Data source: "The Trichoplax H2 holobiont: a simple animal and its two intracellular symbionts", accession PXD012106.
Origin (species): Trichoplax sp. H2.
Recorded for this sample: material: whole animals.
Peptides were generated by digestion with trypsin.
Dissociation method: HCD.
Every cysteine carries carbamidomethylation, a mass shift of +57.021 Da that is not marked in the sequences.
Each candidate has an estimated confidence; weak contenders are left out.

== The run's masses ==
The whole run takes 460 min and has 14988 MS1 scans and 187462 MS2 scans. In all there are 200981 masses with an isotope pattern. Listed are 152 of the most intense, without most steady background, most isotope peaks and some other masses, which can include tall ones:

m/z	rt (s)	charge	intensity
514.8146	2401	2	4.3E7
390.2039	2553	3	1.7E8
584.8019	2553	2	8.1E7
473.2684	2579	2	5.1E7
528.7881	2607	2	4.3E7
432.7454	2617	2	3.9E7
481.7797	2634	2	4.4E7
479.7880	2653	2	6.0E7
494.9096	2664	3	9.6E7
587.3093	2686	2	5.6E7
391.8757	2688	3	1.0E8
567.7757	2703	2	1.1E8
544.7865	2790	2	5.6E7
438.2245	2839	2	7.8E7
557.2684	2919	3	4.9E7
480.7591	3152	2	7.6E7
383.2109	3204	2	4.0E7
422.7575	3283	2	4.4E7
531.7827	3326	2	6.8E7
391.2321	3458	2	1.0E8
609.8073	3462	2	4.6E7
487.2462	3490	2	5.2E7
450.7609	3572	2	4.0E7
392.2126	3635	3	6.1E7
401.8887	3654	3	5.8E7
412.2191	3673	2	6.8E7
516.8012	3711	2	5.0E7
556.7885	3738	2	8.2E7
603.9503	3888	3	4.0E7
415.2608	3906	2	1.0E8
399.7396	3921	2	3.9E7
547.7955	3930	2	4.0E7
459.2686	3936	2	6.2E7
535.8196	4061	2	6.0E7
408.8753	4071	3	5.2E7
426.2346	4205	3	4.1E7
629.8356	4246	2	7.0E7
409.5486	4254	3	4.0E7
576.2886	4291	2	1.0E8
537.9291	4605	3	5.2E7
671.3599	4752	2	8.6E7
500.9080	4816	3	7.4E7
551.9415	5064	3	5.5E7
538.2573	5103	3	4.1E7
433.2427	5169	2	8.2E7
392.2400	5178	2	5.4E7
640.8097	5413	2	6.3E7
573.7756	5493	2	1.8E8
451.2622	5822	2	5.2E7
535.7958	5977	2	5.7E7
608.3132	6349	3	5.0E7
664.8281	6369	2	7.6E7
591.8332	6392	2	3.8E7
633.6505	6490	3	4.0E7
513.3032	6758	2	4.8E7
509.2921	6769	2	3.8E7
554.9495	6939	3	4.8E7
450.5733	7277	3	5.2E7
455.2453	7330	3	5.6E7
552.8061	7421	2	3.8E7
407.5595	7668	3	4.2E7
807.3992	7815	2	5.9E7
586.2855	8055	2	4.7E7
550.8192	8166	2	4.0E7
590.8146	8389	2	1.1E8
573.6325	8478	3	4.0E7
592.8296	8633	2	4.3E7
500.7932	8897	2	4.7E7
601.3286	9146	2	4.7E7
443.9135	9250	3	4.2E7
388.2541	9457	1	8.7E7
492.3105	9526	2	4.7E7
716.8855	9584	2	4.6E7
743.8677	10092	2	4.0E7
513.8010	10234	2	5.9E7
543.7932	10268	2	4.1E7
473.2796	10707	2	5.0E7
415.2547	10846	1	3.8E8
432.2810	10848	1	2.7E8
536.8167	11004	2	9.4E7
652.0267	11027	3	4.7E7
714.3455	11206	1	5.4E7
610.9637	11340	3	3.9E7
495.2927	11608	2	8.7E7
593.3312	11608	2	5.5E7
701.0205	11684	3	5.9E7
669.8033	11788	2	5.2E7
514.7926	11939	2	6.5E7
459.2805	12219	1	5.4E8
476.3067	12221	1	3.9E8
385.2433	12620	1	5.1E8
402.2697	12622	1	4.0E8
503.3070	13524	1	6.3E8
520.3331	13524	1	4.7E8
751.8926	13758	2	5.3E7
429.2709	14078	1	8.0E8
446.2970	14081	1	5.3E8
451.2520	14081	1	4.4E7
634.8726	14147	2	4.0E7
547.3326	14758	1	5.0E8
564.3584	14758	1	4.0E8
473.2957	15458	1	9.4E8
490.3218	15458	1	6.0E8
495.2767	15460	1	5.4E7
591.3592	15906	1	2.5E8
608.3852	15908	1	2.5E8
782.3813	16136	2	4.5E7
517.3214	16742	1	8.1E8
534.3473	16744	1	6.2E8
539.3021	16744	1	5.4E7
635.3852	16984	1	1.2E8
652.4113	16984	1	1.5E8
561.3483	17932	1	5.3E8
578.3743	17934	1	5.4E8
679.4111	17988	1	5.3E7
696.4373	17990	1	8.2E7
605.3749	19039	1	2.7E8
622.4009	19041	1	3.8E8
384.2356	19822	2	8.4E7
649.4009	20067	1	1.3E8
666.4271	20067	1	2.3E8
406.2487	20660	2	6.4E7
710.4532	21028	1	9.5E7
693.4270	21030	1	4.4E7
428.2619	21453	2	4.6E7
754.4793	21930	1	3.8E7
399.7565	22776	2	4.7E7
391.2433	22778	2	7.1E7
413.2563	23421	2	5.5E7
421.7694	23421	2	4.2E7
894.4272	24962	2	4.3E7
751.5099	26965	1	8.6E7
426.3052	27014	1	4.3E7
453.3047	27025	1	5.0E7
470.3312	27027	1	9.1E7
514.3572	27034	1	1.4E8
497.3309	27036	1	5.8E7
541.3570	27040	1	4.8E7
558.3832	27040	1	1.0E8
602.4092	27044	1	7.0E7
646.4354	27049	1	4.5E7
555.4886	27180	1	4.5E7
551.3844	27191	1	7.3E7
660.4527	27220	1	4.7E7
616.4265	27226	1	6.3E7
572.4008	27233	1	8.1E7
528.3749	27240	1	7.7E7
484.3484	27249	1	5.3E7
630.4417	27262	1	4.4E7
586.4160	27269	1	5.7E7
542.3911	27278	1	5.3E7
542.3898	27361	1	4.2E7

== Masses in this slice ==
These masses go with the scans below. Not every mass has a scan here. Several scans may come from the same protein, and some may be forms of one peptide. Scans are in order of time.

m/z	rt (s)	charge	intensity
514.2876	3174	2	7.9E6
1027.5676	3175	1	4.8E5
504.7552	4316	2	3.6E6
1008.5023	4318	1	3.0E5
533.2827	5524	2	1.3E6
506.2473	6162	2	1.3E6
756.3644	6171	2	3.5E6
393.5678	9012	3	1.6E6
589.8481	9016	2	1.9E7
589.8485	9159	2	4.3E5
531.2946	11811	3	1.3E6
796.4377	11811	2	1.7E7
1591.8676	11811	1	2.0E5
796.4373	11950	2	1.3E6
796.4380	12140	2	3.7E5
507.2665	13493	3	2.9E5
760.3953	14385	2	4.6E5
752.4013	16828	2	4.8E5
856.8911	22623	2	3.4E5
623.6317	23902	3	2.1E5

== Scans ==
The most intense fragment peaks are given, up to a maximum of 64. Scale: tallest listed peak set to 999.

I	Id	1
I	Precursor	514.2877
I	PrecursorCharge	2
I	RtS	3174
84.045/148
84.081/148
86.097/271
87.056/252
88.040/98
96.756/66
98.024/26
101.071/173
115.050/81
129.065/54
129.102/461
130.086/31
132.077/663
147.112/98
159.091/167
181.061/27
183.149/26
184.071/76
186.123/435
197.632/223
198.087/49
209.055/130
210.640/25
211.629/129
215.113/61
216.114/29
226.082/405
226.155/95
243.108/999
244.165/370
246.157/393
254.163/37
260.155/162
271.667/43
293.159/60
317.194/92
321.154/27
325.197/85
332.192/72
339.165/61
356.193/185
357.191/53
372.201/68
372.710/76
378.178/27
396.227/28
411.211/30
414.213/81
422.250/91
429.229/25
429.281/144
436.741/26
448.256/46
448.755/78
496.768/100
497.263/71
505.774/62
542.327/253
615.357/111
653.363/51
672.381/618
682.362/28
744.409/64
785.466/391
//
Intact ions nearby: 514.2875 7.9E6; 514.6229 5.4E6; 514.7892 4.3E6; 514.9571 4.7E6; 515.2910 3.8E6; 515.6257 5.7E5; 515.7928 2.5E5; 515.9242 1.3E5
Interpreted peaks: 84.045 [Imm-Q-NH3], 84.081 [Imm-K-NH3], 86.097 [Imm-L/I], 87.056 [a1], 101.071 [Imm-Q], 129.102 [y1-H2O], 130.086 [y1-NH3], 147.112 [y1], 159.091 [Imm-W], 186.123 [int(GK)], 215.113 [a2], 226.082 [b2-NH3], 226.155 [y2-H2O], 243.108 [b2], 244.165 [y2], 339.165 [b3-NH3], 356.193 [b3], 357.191 [int(IGW)], 372.201 [int(WGK)], 414.213 [int(IGWG)], 429.281 [y4], 448.755 [y8-NH3++], 505.774 [p-NH3++], 615.357 [y5], 672.381 [y6], 785.466 [y7]
Best candidate: NQIGWGKPK
Chance of being right: 0.99
Other possibilities: none
Likely also present: APRPPPQQQPLGQK/3 at m/z 514.62, with 325.197 [b3], 332.192 [y3], 422.250 [b4], 542.327 [y5], 744.409 [b7]

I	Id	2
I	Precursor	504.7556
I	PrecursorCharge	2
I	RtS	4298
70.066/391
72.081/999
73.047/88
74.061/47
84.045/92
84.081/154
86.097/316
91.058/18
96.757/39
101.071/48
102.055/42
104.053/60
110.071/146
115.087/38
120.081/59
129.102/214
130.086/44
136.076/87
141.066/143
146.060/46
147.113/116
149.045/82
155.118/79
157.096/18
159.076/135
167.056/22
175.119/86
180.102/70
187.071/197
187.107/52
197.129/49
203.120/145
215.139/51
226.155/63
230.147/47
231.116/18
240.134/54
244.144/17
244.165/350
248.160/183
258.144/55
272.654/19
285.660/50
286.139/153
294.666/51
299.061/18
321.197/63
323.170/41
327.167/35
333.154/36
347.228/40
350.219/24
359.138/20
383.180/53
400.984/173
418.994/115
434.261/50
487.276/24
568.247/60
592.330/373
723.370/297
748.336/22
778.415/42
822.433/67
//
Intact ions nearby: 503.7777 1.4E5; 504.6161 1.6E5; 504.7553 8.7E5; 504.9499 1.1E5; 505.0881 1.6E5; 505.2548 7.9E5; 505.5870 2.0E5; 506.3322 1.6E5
Interpreted peaks: 72.081 [Imm-V], 74.061 [Imm-T], 84.081 [Imm-K-NH3], 104.053 [Imm-M], 129.102 [y1-H2O], 130.086 [y1-NH3], 147.113 [y1], 159.076 [a2], 187.071 [b2], 187.107 [int(SV)], 203.120 [int(VM-CO)], 230.147 [y2-H2O], 231.116 [int(VM)], 244.144 [y5-H2O++], 248.160 [y2], 258.144 [a3], 286.139 [b3], 347.228 [y3], 434.261 [y4], 592.330 [y6], 723.370 [y7], 822.433 [y8]
Best candidate: ADVMSASVTK
Chance of being right: 0.99
Other possibilities: none

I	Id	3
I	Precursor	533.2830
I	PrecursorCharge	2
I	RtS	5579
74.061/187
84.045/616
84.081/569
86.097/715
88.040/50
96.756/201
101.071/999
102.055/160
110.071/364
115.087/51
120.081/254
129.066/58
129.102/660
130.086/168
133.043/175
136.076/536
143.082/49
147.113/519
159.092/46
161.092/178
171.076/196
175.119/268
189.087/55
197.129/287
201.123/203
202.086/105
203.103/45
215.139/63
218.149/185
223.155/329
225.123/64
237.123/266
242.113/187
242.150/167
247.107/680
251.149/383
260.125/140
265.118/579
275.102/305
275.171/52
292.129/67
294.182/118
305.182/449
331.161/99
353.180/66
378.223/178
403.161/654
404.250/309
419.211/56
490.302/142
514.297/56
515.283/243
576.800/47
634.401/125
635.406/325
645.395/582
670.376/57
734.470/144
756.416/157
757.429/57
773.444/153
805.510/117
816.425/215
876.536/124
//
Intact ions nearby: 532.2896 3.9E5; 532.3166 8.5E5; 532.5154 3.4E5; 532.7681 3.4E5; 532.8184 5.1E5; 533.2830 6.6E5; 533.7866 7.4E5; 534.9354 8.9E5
Interpreted peaks: 84.045 [Imm-E-H2O], 84.081 [Imm-K-NH3], 86.097 [Imm-L/I], 101.071 [Imm-Q], 102.055 [a1], 129.102 [y1-H2O], 130.086 [y1-NH3], 136.076 [Imm-Y], 147.113 [y1], 201.123 [y2-NH3], 218.149 [y2], 265.118 [a2], 275.102 [b2-H2O], 305.182 [y3], 378.223 [y7-H2O++], 403.161 [b3-H2O], 404.250 [y4], 514.297 [y5-H2O], 515.283 [y5-NH3], 645.395 [y6], 773.444 [y7]
Best candidate: EYQIQVSAK
Chance of being right: 0.99
Other possibilities: none

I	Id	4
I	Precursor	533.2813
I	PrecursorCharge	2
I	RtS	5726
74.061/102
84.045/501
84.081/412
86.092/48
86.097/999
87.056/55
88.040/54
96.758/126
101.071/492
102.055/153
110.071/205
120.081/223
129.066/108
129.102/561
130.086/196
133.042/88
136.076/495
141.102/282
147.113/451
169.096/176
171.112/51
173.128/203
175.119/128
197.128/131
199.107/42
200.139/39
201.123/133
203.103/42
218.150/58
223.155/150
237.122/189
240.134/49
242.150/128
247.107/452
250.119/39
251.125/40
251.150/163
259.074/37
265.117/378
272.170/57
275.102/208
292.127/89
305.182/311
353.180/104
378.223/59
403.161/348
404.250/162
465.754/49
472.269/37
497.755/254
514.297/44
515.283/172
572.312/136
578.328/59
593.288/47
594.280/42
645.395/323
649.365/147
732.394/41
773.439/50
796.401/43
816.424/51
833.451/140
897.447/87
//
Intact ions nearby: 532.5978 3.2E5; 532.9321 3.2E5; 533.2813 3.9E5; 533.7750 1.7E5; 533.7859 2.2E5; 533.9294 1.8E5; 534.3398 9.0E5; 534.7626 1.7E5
The same precursor as scan 3, but 2 min later. Shared peaks include that scan's y1, y2, y3, y4 and y6.
Interpreted peaks: 84.045 [Imm-E-H2O], 84.081 [Imm-K-NH3], 86.097 [Imm-L/I], 101.071 [Imm-Q], 102.055 [a1], 129.102 [y1-H2O], 130.086 [y1-NH3], 136.076 [Imm-Y], 147.113 [y1], 200.139 [y2-H2O], 201.123 [y2-NH3], 218.150 [y2], 242.150 [int(QI)], 265.117 [a2], 275.102 [b2-H2O], 292.127 [int(YQ)], 305.182 [y3], 378.223 [y7-H2O++], 403.161 [b3-H2O], 404.250 [y4], 514.297 [y5-H2O], 515.283 [y5-NH3], 645.395 [y6]
Best candidate: EYQIQVSAK
Chance of being right: 0.99
Other possibilities: none

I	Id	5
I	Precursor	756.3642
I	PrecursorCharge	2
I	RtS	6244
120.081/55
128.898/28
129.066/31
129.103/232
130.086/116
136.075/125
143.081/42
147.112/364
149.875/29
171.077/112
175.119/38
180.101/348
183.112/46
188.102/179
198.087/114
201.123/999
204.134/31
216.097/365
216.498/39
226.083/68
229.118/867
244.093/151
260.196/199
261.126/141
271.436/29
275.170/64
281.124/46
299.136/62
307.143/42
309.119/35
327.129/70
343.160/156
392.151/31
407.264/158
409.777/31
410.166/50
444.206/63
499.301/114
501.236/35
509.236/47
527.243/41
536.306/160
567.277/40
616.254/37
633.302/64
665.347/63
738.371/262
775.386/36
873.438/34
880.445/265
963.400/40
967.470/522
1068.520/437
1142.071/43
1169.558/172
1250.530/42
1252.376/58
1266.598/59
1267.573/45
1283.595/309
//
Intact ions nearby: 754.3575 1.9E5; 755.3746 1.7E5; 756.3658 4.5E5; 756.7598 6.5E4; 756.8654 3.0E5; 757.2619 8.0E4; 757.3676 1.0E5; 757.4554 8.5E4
Interpreted peaks: 120.081 [Imm-F], 129.103 [y1-H2O], 130.086 [y1-NH3], 147.112 [y1], 188.102 [int(NT-CO)], 198.087 [int(NT-H2O)], 201.123 [a2], 216.097 [int(NT)], 226.083 [int(EN-H2O)], 229.118 [b2], 244.093 [int(EN)], 260.196 [y2], 343.160 [b3], 407.264 [y3], 444.206 [b4], 527.243 [b5-H2O], 536.306 [y4], 633.302 [y11-H2O++], 665.347 [y5], 880.445 [y7], 967.470 [y8], 1068.520 [y9], 1169.558 [y10]
Best candidate: VENTTSSQEEFLK
Chance of being right: 0.75
Other possibilities: none

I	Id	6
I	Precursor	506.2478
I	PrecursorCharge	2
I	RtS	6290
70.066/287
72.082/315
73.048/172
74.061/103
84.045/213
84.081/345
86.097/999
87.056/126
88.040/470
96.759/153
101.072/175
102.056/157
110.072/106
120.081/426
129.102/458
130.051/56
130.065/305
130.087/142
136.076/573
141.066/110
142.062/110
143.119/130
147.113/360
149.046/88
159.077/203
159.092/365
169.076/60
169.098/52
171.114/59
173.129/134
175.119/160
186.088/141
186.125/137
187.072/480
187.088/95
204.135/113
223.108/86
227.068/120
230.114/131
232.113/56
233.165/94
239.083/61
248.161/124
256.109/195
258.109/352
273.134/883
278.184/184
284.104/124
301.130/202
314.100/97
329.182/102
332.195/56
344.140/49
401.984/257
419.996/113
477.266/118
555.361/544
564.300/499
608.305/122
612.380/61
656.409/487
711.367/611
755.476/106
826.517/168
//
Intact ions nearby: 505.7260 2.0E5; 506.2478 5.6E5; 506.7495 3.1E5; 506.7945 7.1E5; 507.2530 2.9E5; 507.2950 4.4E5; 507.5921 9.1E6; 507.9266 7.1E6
Interpreted peaks: 74.061 [Imm-T], 84.045 [Imm-Q-NH3], 84.081 [Imm-K-NH3], 87.056 [a1], 101.072 [Imm-Q], 120.081 [Imm-F], 129.102 [y1-H2O], 130.087 [y1-NH3], 147.113 [y1], 159.092 [Imm-W], 248.161 [y2], 273.134 [a2], 284.104 [b2-NH3], 301.130 [b2], 477.266 [y4], 564.300 [y5], 711.367 [y6]
Best candidate: NWFSTQTK
Chance of being right: 0.99
Other possibilities: none

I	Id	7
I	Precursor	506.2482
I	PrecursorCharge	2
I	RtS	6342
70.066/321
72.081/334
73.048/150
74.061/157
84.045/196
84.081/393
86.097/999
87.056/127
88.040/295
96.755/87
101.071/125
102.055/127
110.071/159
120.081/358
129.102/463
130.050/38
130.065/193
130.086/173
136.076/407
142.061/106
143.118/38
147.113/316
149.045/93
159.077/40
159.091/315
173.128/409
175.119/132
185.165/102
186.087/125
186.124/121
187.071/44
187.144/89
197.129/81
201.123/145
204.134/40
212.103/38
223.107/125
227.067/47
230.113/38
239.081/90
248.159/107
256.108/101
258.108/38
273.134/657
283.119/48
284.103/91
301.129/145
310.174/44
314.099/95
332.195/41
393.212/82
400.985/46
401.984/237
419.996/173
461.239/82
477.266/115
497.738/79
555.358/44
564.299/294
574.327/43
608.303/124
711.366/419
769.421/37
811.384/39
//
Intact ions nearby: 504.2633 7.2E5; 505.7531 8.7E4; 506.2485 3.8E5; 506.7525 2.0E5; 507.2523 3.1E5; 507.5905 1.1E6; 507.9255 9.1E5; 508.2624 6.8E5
The same precursor as scan 6. The peaks in common include that scan's b2, y1, y2, y4, y5 and y6.
Interpreted peaks: 74.061 [Imm-T], 84.045 [Imm-Q-NH3], 84.081 [Imm-K-NH3], 87.056 [a1], 101.071 [Imm-Q], 120.081 [Imm-F], 129.102 [y1-H2O], 130.086 [y1-NH3], 147.113 [y1], 159.091 [Imm-W], 248.159 [y2], 273.134 [a2], 283.119 [b2-H2O], 284.103 [b2-NH3], 301.129 [b2], 477.266 [y4], 497.738 [p-NH3++], 564.299 [y5], 711.366 [y6]
Best candidate: NWFSTQTK
Chance of being right: 0.99
Other possibilities: none

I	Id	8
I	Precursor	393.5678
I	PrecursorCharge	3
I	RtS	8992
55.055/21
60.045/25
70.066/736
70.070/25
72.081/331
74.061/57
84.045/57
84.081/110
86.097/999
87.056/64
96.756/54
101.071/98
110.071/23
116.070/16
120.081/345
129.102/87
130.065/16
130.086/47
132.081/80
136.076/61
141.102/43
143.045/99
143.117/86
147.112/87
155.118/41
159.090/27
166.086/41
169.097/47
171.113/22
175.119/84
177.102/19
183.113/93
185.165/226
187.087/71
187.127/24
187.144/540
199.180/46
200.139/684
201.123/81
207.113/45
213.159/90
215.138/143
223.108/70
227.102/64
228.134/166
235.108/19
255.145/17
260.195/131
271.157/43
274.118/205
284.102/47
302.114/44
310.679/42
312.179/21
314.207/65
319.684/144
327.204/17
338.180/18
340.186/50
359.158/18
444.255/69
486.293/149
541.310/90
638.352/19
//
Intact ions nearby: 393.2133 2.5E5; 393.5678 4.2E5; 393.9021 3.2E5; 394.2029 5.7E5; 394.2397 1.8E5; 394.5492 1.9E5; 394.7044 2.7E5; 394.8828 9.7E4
Interpreted peaks: 70.066 [Imm-P], 72.081 [Imm-V], 74.061 [a1], 86.097 [Imm-L/I], 87.056 [Imm-N], 141.102 [int(AP-CO)], 169.097 [int(AP)], 175.119 [y1], 185.165 [int(IV-CO)], 187.144 [a2], 200.139 [int(IN-CO)], 213.159 [int(IV)], 215.138 [b2], 228.134 [int(IN)], 255.145 [y2-NH3], 271.157 [y5++], 310.679 [y6-H2O++], 314.207 [b3], 319.684 [y6++], 327.204 [int(VIN)], 444.255 [y4], 541.310 [y5]
Best candidate: TIVINPPTAPR
Chance of being right: 0.99
Other possibilities: none

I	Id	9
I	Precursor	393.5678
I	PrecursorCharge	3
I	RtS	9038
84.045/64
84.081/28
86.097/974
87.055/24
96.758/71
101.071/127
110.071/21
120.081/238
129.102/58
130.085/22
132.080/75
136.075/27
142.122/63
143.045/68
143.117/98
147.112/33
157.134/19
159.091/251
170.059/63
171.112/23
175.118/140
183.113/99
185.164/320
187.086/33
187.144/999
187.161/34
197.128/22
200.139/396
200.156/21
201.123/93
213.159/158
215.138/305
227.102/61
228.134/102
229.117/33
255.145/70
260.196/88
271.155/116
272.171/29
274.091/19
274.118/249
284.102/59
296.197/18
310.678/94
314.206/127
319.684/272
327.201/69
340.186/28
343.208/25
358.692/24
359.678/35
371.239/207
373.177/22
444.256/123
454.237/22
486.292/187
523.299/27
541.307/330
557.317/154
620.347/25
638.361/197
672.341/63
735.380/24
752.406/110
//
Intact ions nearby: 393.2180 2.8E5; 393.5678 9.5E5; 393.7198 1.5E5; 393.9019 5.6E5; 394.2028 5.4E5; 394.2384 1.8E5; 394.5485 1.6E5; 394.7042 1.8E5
The same precursor as scan 8. Shared peaks include scan 8's b2, b3, y1, y4, y5, y5++ and y6++.
Interpreted peaks: 86.097 [Imm-L/I], 87.055 [Imm-N], 175.118 [y1], 185.164 [int(IV-CO)], 187.144 [a2], 197.128 [b2-H2O], 200.139 [int(IN-CO)], 213.159 [int(IV)], 215.138 [b2], 228.134 [int(IN)], 255.145 [y2-NH3], 271.155 [y5++], 272.171 [y2], 296.197 [b3-H2O], 310.678 [y6-H2O++], 314.206 [b3], 319.684 [y6++], 327.201 [int(VIN)], 343.208 [y3], 444.256 [y4], 523.299 [y5-H2O], 541.307 [y5], 620.347 [y6-H2O], 638.361 [y6], 735.380 [y7-NH3], 752.406 [y7]
Best candidate: TIVINPPTAPR
Chance of being right: 0.99
Other possibilities: none

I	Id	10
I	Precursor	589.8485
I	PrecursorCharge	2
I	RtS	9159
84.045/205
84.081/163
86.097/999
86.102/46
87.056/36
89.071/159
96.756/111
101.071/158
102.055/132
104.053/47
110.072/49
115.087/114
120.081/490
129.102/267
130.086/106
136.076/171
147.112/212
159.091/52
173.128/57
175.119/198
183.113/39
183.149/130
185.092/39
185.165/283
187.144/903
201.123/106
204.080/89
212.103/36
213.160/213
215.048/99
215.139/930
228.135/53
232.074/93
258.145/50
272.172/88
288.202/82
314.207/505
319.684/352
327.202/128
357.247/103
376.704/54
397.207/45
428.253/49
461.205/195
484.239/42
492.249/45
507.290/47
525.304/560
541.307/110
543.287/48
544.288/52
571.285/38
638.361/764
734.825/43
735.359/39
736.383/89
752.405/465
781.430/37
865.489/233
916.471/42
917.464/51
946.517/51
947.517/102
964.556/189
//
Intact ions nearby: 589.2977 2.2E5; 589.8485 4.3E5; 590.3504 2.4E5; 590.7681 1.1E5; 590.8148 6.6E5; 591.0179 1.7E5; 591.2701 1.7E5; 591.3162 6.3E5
Same neutral mass as scan 8, at another charge, but 3 min later. Recurring here: that scan's b2, b3, y1, y5 and y6++.
Interpreted peaks: 86.097 [Imm-L/I], 87.056 [Imm-N], 175.119 [y1], 185.165 [int(IV-CO)], 187.144 [a2], 212.103 [int(NP)], 213.160 [int(IV)], 215.139 [b2], 228.135 [int(IN)], 272.172 [y2], 314.207 [b3], 319.684 [y6++], 327.202 [int(VIN)], 376.704 [y7++], 541.307 [y5], 638.361 [y6], 752.405 [y7], 865.489 [y8], 964.556 [y9]
Best candidate: TIVINPPTAPR
Chance of being right: 0.99
Other possibilities: none

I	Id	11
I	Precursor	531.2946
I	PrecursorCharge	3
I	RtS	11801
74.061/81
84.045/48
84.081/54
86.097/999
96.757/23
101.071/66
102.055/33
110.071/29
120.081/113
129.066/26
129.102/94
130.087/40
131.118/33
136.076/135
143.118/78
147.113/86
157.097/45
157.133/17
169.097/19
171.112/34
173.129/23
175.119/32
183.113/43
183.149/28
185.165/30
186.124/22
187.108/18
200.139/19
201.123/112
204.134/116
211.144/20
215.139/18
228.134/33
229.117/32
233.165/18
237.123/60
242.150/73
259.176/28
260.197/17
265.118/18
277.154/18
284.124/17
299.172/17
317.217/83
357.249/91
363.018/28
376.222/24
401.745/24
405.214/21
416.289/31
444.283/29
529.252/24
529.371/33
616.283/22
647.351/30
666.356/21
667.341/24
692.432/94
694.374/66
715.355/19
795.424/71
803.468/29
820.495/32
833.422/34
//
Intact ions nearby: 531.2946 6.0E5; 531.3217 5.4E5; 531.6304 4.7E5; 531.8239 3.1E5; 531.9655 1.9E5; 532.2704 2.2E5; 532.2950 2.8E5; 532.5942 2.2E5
Interpreted peaks: 74.061 [y1++], 84.081 [Imm-K-NH3], 86.097 [Imm-L/I], 129.102 [a2], 130.087 [y1-NH3], 136.076 [Imm-Y], 143.118 [int(GI-CO)], 147.113 [y1], 157.097 [b2], 171.112 [int(GI)], 183.149 [int(PL-CO)], 200.139 [a3], 211.144 [int(PL)], 215.139 [int(IT)], 228.134 [b3], 237.123 [int(TY-CO)], 260.197 [y2], 265.118 [int(TY)], 299.172 [int(AIN)], 357.249 [y3], 444.283 [y4], 666.356 [b8-H2O], 667.341 [b8-NH3], 694.374 [y6], 795.424 [y7]
Best candidate: VGAINTAGITYSSPLK
Chance of being right: 0.99
Other possibilities: none
Likely also present: AGLQYLVIGK/2 at m/z 531.32, with 129.066 [b2], 204.134 [y2], 242.150 [b3], 317.217 [y3], 416.289 [y4], 529.371 [y5], 692.432 [y6], 820.495 [y7]

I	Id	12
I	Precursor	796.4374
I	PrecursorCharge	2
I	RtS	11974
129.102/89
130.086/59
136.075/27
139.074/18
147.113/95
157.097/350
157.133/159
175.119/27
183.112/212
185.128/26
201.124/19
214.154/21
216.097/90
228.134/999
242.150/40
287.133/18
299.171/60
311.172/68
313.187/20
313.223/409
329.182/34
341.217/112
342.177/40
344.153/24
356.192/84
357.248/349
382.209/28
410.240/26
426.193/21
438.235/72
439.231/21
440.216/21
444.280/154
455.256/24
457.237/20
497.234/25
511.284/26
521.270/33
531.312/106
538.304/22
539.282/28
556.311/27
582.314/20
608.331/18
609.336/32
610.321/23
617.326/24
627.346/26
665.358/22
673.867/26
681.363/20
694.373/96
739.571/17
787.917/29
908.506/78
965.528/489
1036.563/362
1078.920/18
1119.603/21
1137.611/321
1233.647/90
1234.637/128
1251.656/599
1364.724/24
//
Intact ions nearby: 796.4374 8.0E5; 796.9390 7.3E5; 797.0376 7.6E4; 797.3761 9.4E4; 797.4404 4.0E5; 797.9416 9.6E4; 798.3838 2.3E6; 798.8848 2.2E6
The same neutral mass as scan 11, at another charge, but 3 min later. The peaks in common include that scan's b2, b3, y1, y3, y4 and y6.
Interpreted peaks: 129.102 [a2], 130.086 [y1-NH3], 136.075 [Imm-Y], 147.113 [y1], 157.097 [b2], 157.133 [int(AI-CO)], 185.128 [int(AI)], 216.097 [int(NT)], 228.134 [b3], 242.150 [int(GAI)], 287.133 [int(NTA)], 299.171 [int(AIN)], 311.172 [int(INT-H2O)], 313.223 [a4], 329.182 [int(INT)], 341.217 [b4], 344.153 [int(NTAG)], 356.192 [int(GAIN)], 357.248 [y3], 438.235 [b5-NH3], 444.280 [y4], 455.256 [b5], 531.312 [y5], 539.282 [b6-NH3], 556.311 [b6], 609.336 [b7-H2O], 610.321 [b7-NH3], 617.326 [y12-H2O++], 627.346 [b7], 673.867 [y13-H2O++], 694.373 [y6], 787.917 [p-NH3++], 908.506 [y8], 965.528 [y9], 1036.563 [y10], 1119.603 [y11-H2O], 1137.611 [y11], 1233.647 [y12-H2O], 1234.637 [y12-NH3], 1251.656 [y12]
Best candidate: VGAINTAGITYSSPLK
Chance of being right: 0.99
Other possibilities: none

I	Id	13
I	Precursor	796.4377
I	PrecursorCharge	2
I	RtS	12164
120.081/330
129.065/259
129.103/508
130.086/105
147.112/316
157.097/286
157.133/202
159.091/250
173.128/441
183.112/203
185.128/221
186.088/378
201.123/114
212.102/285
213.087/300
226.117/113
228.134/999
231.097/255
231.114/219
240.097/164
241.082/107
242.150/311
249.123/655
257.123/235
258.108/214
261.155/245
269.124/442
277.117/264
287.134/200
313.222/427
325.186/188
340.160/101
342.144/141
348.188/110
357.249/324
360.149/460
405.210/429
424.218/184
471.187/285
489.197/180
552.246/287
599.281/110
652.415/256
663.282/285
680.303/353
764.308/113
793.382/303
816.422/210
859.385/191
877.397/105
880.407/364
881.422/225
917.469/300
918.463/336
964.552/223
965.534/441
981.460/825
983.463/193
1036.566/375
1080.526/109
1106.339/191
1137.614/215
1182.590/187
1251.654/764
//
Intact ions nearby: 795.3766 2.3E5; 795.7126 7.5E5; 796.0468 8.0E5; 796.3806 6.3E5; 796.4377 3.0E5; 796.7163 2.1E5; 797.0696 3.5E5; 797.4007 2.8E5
Same precursor as scan 12, but 3 min later. The peaks in common include scan 12's b2, b3, y1, y3, y9, y10, y11 and y12.
Interpreted peaks: 129.103 [a2], 130.086 [y1-NH3], 147.112 [y1], 157.097 [b2], 228.134 [b3], 242.150 [int(GAI)], 269.124 [int(NTA-H2O)], 287.134 [int(NTA)], 357.249 [y3], 965.534 [y9], 1036.566 [y10], 1137.614 [y11], 1251.654 [y12]
Best candidate: VGAINTAGITYSSPLK
Chance of being right: 0.99
Other possibilities: none
Likely also present: EFTEEQLAAGQTVTSLQM(ox)GSNK/3 at m/z 795.71, with 261.155 [y2], 277.117 [b2], 348.188 [y3], 405.210 [y4], 552.246 [y5], 680.303 [y6], 764.308 [b6], 793.382 [y7], 877.397 [b7], 981.460 [y9], 1080.526 [y10]

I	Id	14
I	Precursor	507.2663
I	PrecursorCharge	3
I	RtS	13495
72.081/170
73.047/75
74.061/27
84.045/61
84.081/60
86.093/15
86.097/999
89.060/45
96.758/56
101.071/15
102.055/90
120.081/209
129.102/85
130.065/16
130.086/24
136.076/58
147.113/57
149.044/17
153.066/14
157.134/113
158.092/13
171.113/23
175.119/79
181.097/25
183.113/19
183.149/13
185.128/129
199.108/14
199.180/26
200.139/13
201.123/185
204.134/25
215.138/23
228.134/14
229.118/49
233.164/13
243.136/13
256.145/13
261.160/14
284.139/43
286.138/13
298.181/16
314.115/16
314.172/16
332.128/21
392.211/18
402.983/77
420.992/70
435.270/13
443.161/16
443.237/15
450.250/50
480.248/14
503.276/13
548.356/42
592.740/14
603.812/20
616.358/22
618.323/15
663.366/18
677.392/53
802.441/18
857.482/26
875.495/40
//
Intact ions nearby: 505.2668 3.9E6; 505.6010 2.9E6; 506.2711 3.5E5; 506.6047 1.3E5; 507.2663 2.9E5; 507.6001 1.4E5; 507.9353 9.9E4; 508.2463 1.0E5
Interpreted peaks: 74.061 [Imm-T], 84.045 [Imm-E-H2O], 86.097 [Imm-L/I], 102.055 [Imm-E], 120.081 [Imm-F], 157.134 [a2], 158.092 [y1-NH3], 171.113 [int(PT-CO)], 175.119 [y1], 181.097 [int(PT-H2O)], 185.128 [b2], 199.108 [int(PT)], 215.138 [int(EL-CO)], 233.164 [int(LF-CO)], 243.136 [int(EL)], 261.160 [int(LF)], 314.115 [int(PSM(ox)-H2O)], 314.172 [b3], 332.128 [int(PSM(ox))], 435.270 [y3], 480.248 [b5-H2O], 548.356 [y4], 603.812 [y10++], 677.392 [y5], 857.482 [y7-H2O], 875.495 [y7]
Best candidate: LAEPSM(ox)PTELFLR
Chance of being right: 0.99
Other possibilities: none

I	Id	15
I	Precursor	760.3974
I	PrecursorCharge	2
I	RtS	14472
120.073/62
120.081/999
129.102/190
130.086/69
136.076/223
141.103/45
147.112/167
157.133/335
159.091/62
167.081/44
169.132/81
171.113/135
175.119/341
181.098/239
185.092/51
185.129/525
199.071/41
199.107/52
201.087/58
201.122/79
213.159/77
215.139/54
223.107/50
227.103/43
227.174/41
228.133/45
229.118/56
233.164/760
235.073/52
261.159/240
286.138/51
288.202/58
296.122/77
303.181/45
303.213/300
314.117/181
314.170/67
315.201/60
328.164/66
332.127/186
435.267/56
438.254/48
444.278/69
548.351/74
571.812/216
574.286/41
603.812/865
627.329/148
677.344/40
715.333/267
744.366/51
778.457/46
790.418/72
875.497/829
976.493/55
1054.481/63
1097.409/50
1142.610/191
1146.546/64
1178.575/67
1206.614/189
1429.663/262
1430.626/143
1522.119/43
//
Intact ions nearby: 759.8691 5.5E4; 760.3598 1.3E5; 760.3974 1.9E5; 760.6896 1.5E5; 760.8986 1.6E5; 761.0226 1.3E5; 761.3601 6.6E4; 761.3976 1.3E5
Same neutral mass as scan 14, in a different charge state, but 16 min later. The peaks in common include that scan's b2, b3, y1, y3, y4, y7 and y10++.
Interpreted peaks: 120.081 [Imm-F], 157.133 [a2], 167.081 [int(PS-H2O)], 171.113 [int(PT-CO)], 175.119 [y1], 181.098 [int(PT-H2O)], 185.092 [int(PS)], 185.129 [b2], 199.107 [int(PT)], 201.087 [int(AE)], 227.103 [int(EP)], 233.164 [int(LF-CO)], 235.073 [int(SM(ox))], 261.159 [int(LF)], 288.202 [y2], 314.117 [int(PSM(ox)-H2O)], 314.170 [b3], 332.127 [int(PSM(ox))], 435.267 [y3], 438.254 [y7++], 548.351 [y4], 571.812 [y10-CH4SO++], 603.812 [y10++], 778.457 [y6], 875.497 [y7], 1206.614 [y10]
Best candidate: LAEPSM(ox)PTELFLR
Chance of being right: 0.99
Other possibilities: none

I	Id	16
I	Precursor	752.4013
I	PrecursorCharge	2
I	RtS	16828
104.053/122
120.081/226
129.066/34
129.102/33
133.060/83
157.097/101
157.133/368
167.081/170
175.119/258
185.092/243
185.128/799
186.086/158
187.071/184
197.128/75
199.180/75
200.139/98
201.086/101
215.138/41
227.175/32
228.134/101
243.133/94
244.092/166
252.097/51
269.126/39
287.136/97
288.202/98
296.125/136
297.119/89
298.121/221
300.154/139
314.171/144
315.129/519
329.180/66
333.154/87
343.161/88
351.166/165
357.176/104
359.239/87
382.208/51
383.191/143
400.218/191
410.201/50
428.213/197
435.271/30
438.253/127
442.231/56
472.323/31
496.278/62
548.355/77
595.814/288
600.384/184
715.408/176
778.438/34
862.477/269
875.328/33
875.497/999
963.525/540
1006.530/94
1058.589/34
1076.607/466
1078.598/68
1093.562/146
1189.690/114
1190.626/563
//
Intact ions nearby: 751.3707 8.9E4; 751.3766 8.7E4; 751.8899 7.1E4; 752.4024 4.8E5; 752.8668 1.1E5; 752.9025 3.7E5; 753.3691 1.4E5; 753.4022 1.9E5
Against scan 14, this peptide measures about 15.99 Da lighter. Recurring here: scan 14's b2, b3, y1, y3, y4 and y7. Shifted by that mass, divided by the ion's charge: that scan's y10++ to 595.814.
Interpreted peaks: 104.053 [Imm-M], 120.081 [Imm-F], 157.097 [int(PS-CO)], 157.133 [a2], 167.081 [int(PS-H2O)], 175.119 [y1], 185.092 [int(PS)], 185.128 [b2], 201.086 [int(AE)], 215.138 [int(EL-CO)], 243.133 [int(EL)], 288.202 [y2], 314.171 [b3], 435.271 [y3], 438.253 [y7++], 548.355 [y4], 595.814 [y10++], 778.438 [y6], 875.497 [y7], 1006.530 [y8], 1093.562 [y9], 1190.626 [y10]
Best candidate: LAEPSMPTELFLR
Chance of being right: 0.90
Other possibilities: none

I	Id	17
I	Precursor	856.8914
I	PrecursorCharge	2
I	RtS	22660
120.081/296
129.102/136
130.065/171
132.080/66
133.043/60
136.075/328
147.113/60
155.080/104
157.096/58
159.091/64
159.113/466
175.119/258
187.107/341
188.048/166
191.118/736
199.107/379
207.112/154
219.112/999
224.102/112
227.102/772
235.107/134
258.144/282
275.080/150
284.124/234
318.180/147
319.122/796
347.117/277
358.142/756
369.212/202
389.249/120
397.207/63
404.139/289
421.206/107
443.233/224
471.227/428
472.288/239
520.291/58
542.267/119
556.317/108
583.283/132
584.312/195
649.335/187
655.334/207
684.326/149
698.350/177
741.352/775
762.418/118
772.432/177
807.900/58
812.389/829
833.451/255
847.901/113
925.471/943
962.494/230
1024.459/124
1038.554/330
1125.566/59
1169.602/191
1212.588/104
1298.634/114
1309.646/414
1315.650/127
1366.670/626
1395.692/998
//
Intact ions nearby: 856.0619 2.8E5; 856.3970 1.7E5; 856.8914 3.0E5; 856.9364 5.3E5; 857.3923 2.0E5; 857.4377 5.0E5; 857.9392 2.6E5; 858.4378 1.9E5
Interpreted peaks: 133.043 [a1], 136.075 [Imm-Y], 159.091 [Imm-W], 175.119 [y1], 319.122 [a2], 347.117 [b2], 389.249 [y3], 404.139 [b3], 520.291 [y4], 649.335 [y5], 655.334 [y11++], 762.418 [y6], 833.451 [y7], 962.494 [y8], 1125.566 [y9], 1212.588 [y10], 1309.646 [y11], 1366.670 [y12]
Best candidate: CWGPSYEAIEMTLR
Chance of being right: 0.99
Other possibilities: none
Likely also present: AFVPEMIIAGTSAYSR/2 at m/z 856.94, with 219.112 [b2], 318.180 [b3], 583.283 [y5], 684.326 [y6], 741.352 [y7], 812.389 [y8], 925.471 [y9], 1038.554 [y10], 1169.602 [y11], 1298.634 [y12], 1395.692 [y13]

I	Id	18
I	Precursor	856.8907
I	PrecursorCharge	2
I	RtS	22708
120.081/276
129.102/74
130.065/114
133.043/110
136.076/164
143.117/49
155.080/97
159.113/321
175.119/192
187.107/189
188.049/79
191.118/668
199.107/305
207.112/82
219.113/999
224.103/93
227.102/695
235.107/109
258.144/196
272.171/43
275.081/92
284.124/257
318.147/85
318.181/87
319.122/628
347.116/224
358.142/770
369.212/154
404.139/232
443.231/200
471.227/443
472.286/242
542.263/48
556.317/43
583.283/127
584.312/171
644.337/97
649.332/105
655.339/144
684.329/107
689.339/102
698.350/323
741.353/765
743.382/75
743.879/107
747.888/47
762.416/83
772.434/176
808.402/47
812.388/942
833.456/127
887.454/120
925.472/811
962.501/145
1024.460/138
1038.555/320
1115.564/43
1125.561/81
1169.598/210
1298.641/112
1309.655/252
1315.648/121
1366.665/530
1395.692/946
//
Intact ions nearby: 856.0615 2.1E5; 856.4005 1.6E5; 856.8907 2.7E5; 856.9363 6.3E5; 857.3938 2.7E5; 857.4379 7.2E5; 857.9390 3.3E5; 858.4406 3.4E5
Same precursor as scan 17. Recurring here: that scan's y1, y5, y6, y7, y8, y9, y11 and y12.
Interpreted peaks: 133.043 [a1], 136.076 [Imm-Y], 175.119 [y1], 319.122 [a2], 347.116 [b2], 404.139 [b3], 649.332 [y5], 762.416 [y6], 833.456 [y7], 962.501 [y8], 1125.561 [y9], 1309.655 [y11], 1366.665 [y12]
Best candidate: CWGPSYEAIEMTLR
Chance of being right: 0.99
Other possibilities: none
Likely also present: AFVPEMIIAGTSAYSR/2 at m/z 856.94, with 219.113 [b2], 318.181 [b3], 583.283 [y5], 684.329 [y6], 741.353 [y7], 812.388 [y8], 925.472 [y9], 1038.555 [y10], 1169.598 [y11], 1298.641 [y12], 1395.692 [y13]

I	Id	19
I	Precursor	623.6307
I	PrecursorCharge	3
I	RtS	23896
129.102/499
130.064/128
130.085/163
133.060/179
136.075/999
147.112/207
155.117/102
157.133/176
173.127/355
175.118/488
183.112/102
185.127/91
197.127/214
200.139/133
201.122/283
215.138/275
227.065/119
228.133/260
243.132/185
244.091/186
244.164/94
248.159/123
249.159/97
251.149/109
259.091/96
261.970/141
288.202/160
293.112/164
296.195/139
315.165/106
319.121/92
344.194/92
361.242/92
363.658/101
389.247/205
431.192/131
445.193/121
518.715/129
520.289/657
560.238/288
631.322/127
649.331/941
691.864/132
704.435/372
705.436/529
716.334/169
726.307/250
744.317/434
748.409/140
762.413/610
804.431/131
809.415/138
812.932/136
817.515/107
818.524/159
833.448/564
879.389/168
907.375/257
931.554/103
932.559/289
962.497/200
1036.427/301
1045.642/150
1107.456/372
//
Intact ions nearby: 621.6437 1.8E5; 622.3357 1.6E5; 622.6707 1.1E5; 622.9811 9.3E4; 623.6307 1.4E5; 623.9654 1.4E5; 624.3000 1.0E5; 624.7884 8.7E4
Relative to scan 17, the neutral mass is about 156.10 Da heavier. Recurring here: scan 17's y1, y3, y4, y5, y6, y7 and y8. Moved by the same mass: scan 17's b3 to 560.238 (b4 here).
Interpreted peaks: 136.075 [Imm-Y], 157.133 [int(AI-CO)], 175.118 [y1], 185.127 [int(AI)], 197.127 [int(TL-H2O)], 215.138 [int(TL)], 243.132 [int(IE)], 288.202 [y2], 293.112 [int(YE)], 363.658 [b6-H2O++], 389.247 [y3], 445.193 [b7-H2O++], 518.715 [b8++], 520.289 [y4], 560.238 [b4], 631.322 [y5-H2O], 649.331 [y5], 726.307 [b6-H2O], 744.317 [b6], 762.413 [y6], 833.448 [y7], 879.389 [a7], 907.375 [b7], 962.497 [y8], 1036.427 [b8], 1107.456 [b9]
Best candidate: RCWGPSYEAIEMTLR
Chance of being right: 0.99
Other possibilities: none

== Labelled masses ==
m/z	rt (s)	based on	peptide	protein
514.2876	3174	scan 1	NQIGWGKPK	Uncharacterized protein (B3RIV0)
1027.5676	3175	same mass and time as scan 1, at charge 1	NQIGWGKPK	Uncharacterized protein (B3RIV0)
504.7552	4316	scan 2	ADVMSASVTK	Uncharacterized protein (B3RIV0)
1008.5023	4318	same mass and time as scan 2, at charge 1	ADVMSASVTK	Uncharacterized protein (B3RIV0)
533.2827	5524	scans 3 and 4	EYQIQVSAK	Uncharacterized protein (B3RIV0)
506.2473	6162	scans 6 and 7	NWFSTQTK	Uncharacterized protein (B3RIV0)
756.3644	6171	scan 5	VENTTSSQEEFLK (uncertain)	-
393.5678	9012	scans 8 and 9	TIVINPPTAPR	Uncharacterized protein (B3RIV0)
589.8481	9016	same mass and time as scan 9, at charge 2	TIVINPPTAPR	Uncharacterized protein (B3RIV0)
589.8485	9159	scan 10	TIVINPPTAPR	Uncharacterized protein (B3RIV0)
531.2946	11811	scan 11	VGAINTAGITYSSPLK	Uncharacterized protein (B3RIV0)
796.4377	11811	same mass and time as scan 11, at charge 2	VGAINTAGITYSSPLK	Uncharacterized protein (B3RIV0)
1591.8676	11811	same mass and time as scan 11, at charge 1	VGAINTAGITYSSPLK	Uncharacterized protein (B3RIV0)
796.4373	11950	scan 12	VGAINTAGITYSSPLK	Uncharacterized protein (B3RIV0)
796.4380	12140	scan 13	VGAINTAGITYSSPLK	Uncharacterized protein (B3RIV0)
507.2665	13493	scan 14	LAEPSM(ox)PTELFLR	Uncharacterized protein (B3RIV0)
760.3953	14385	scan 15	LAEPSM(ox)PTELFLR	Uncharacterized protein (B3RIV0)
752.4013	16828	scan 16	LAEPSMPTELFLR	Uncharacterized protein (B3RIV0)
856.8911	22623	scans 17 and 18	CWGPSYEAIEMTLR	Uncharacterized protein (B3RIV0)
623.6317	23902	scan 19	RCWGPSYEAIEMTLR	Uncharacterized protein (B3RIV0)

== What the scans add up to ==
- Scans 1, 2, 3, 4, 6, 7, 8, 9, 10, 11, 12, 13, 14, 15, 16, 17, 18 and 19: 9 peptides of Uncharacterized protein (TRIADDRAFT_63461, B3RIV0, Trichoplax adhaerens). These scans cover residues 447-474, 530-547, 553-563, 608-625 and 636-651 of its 718 residues.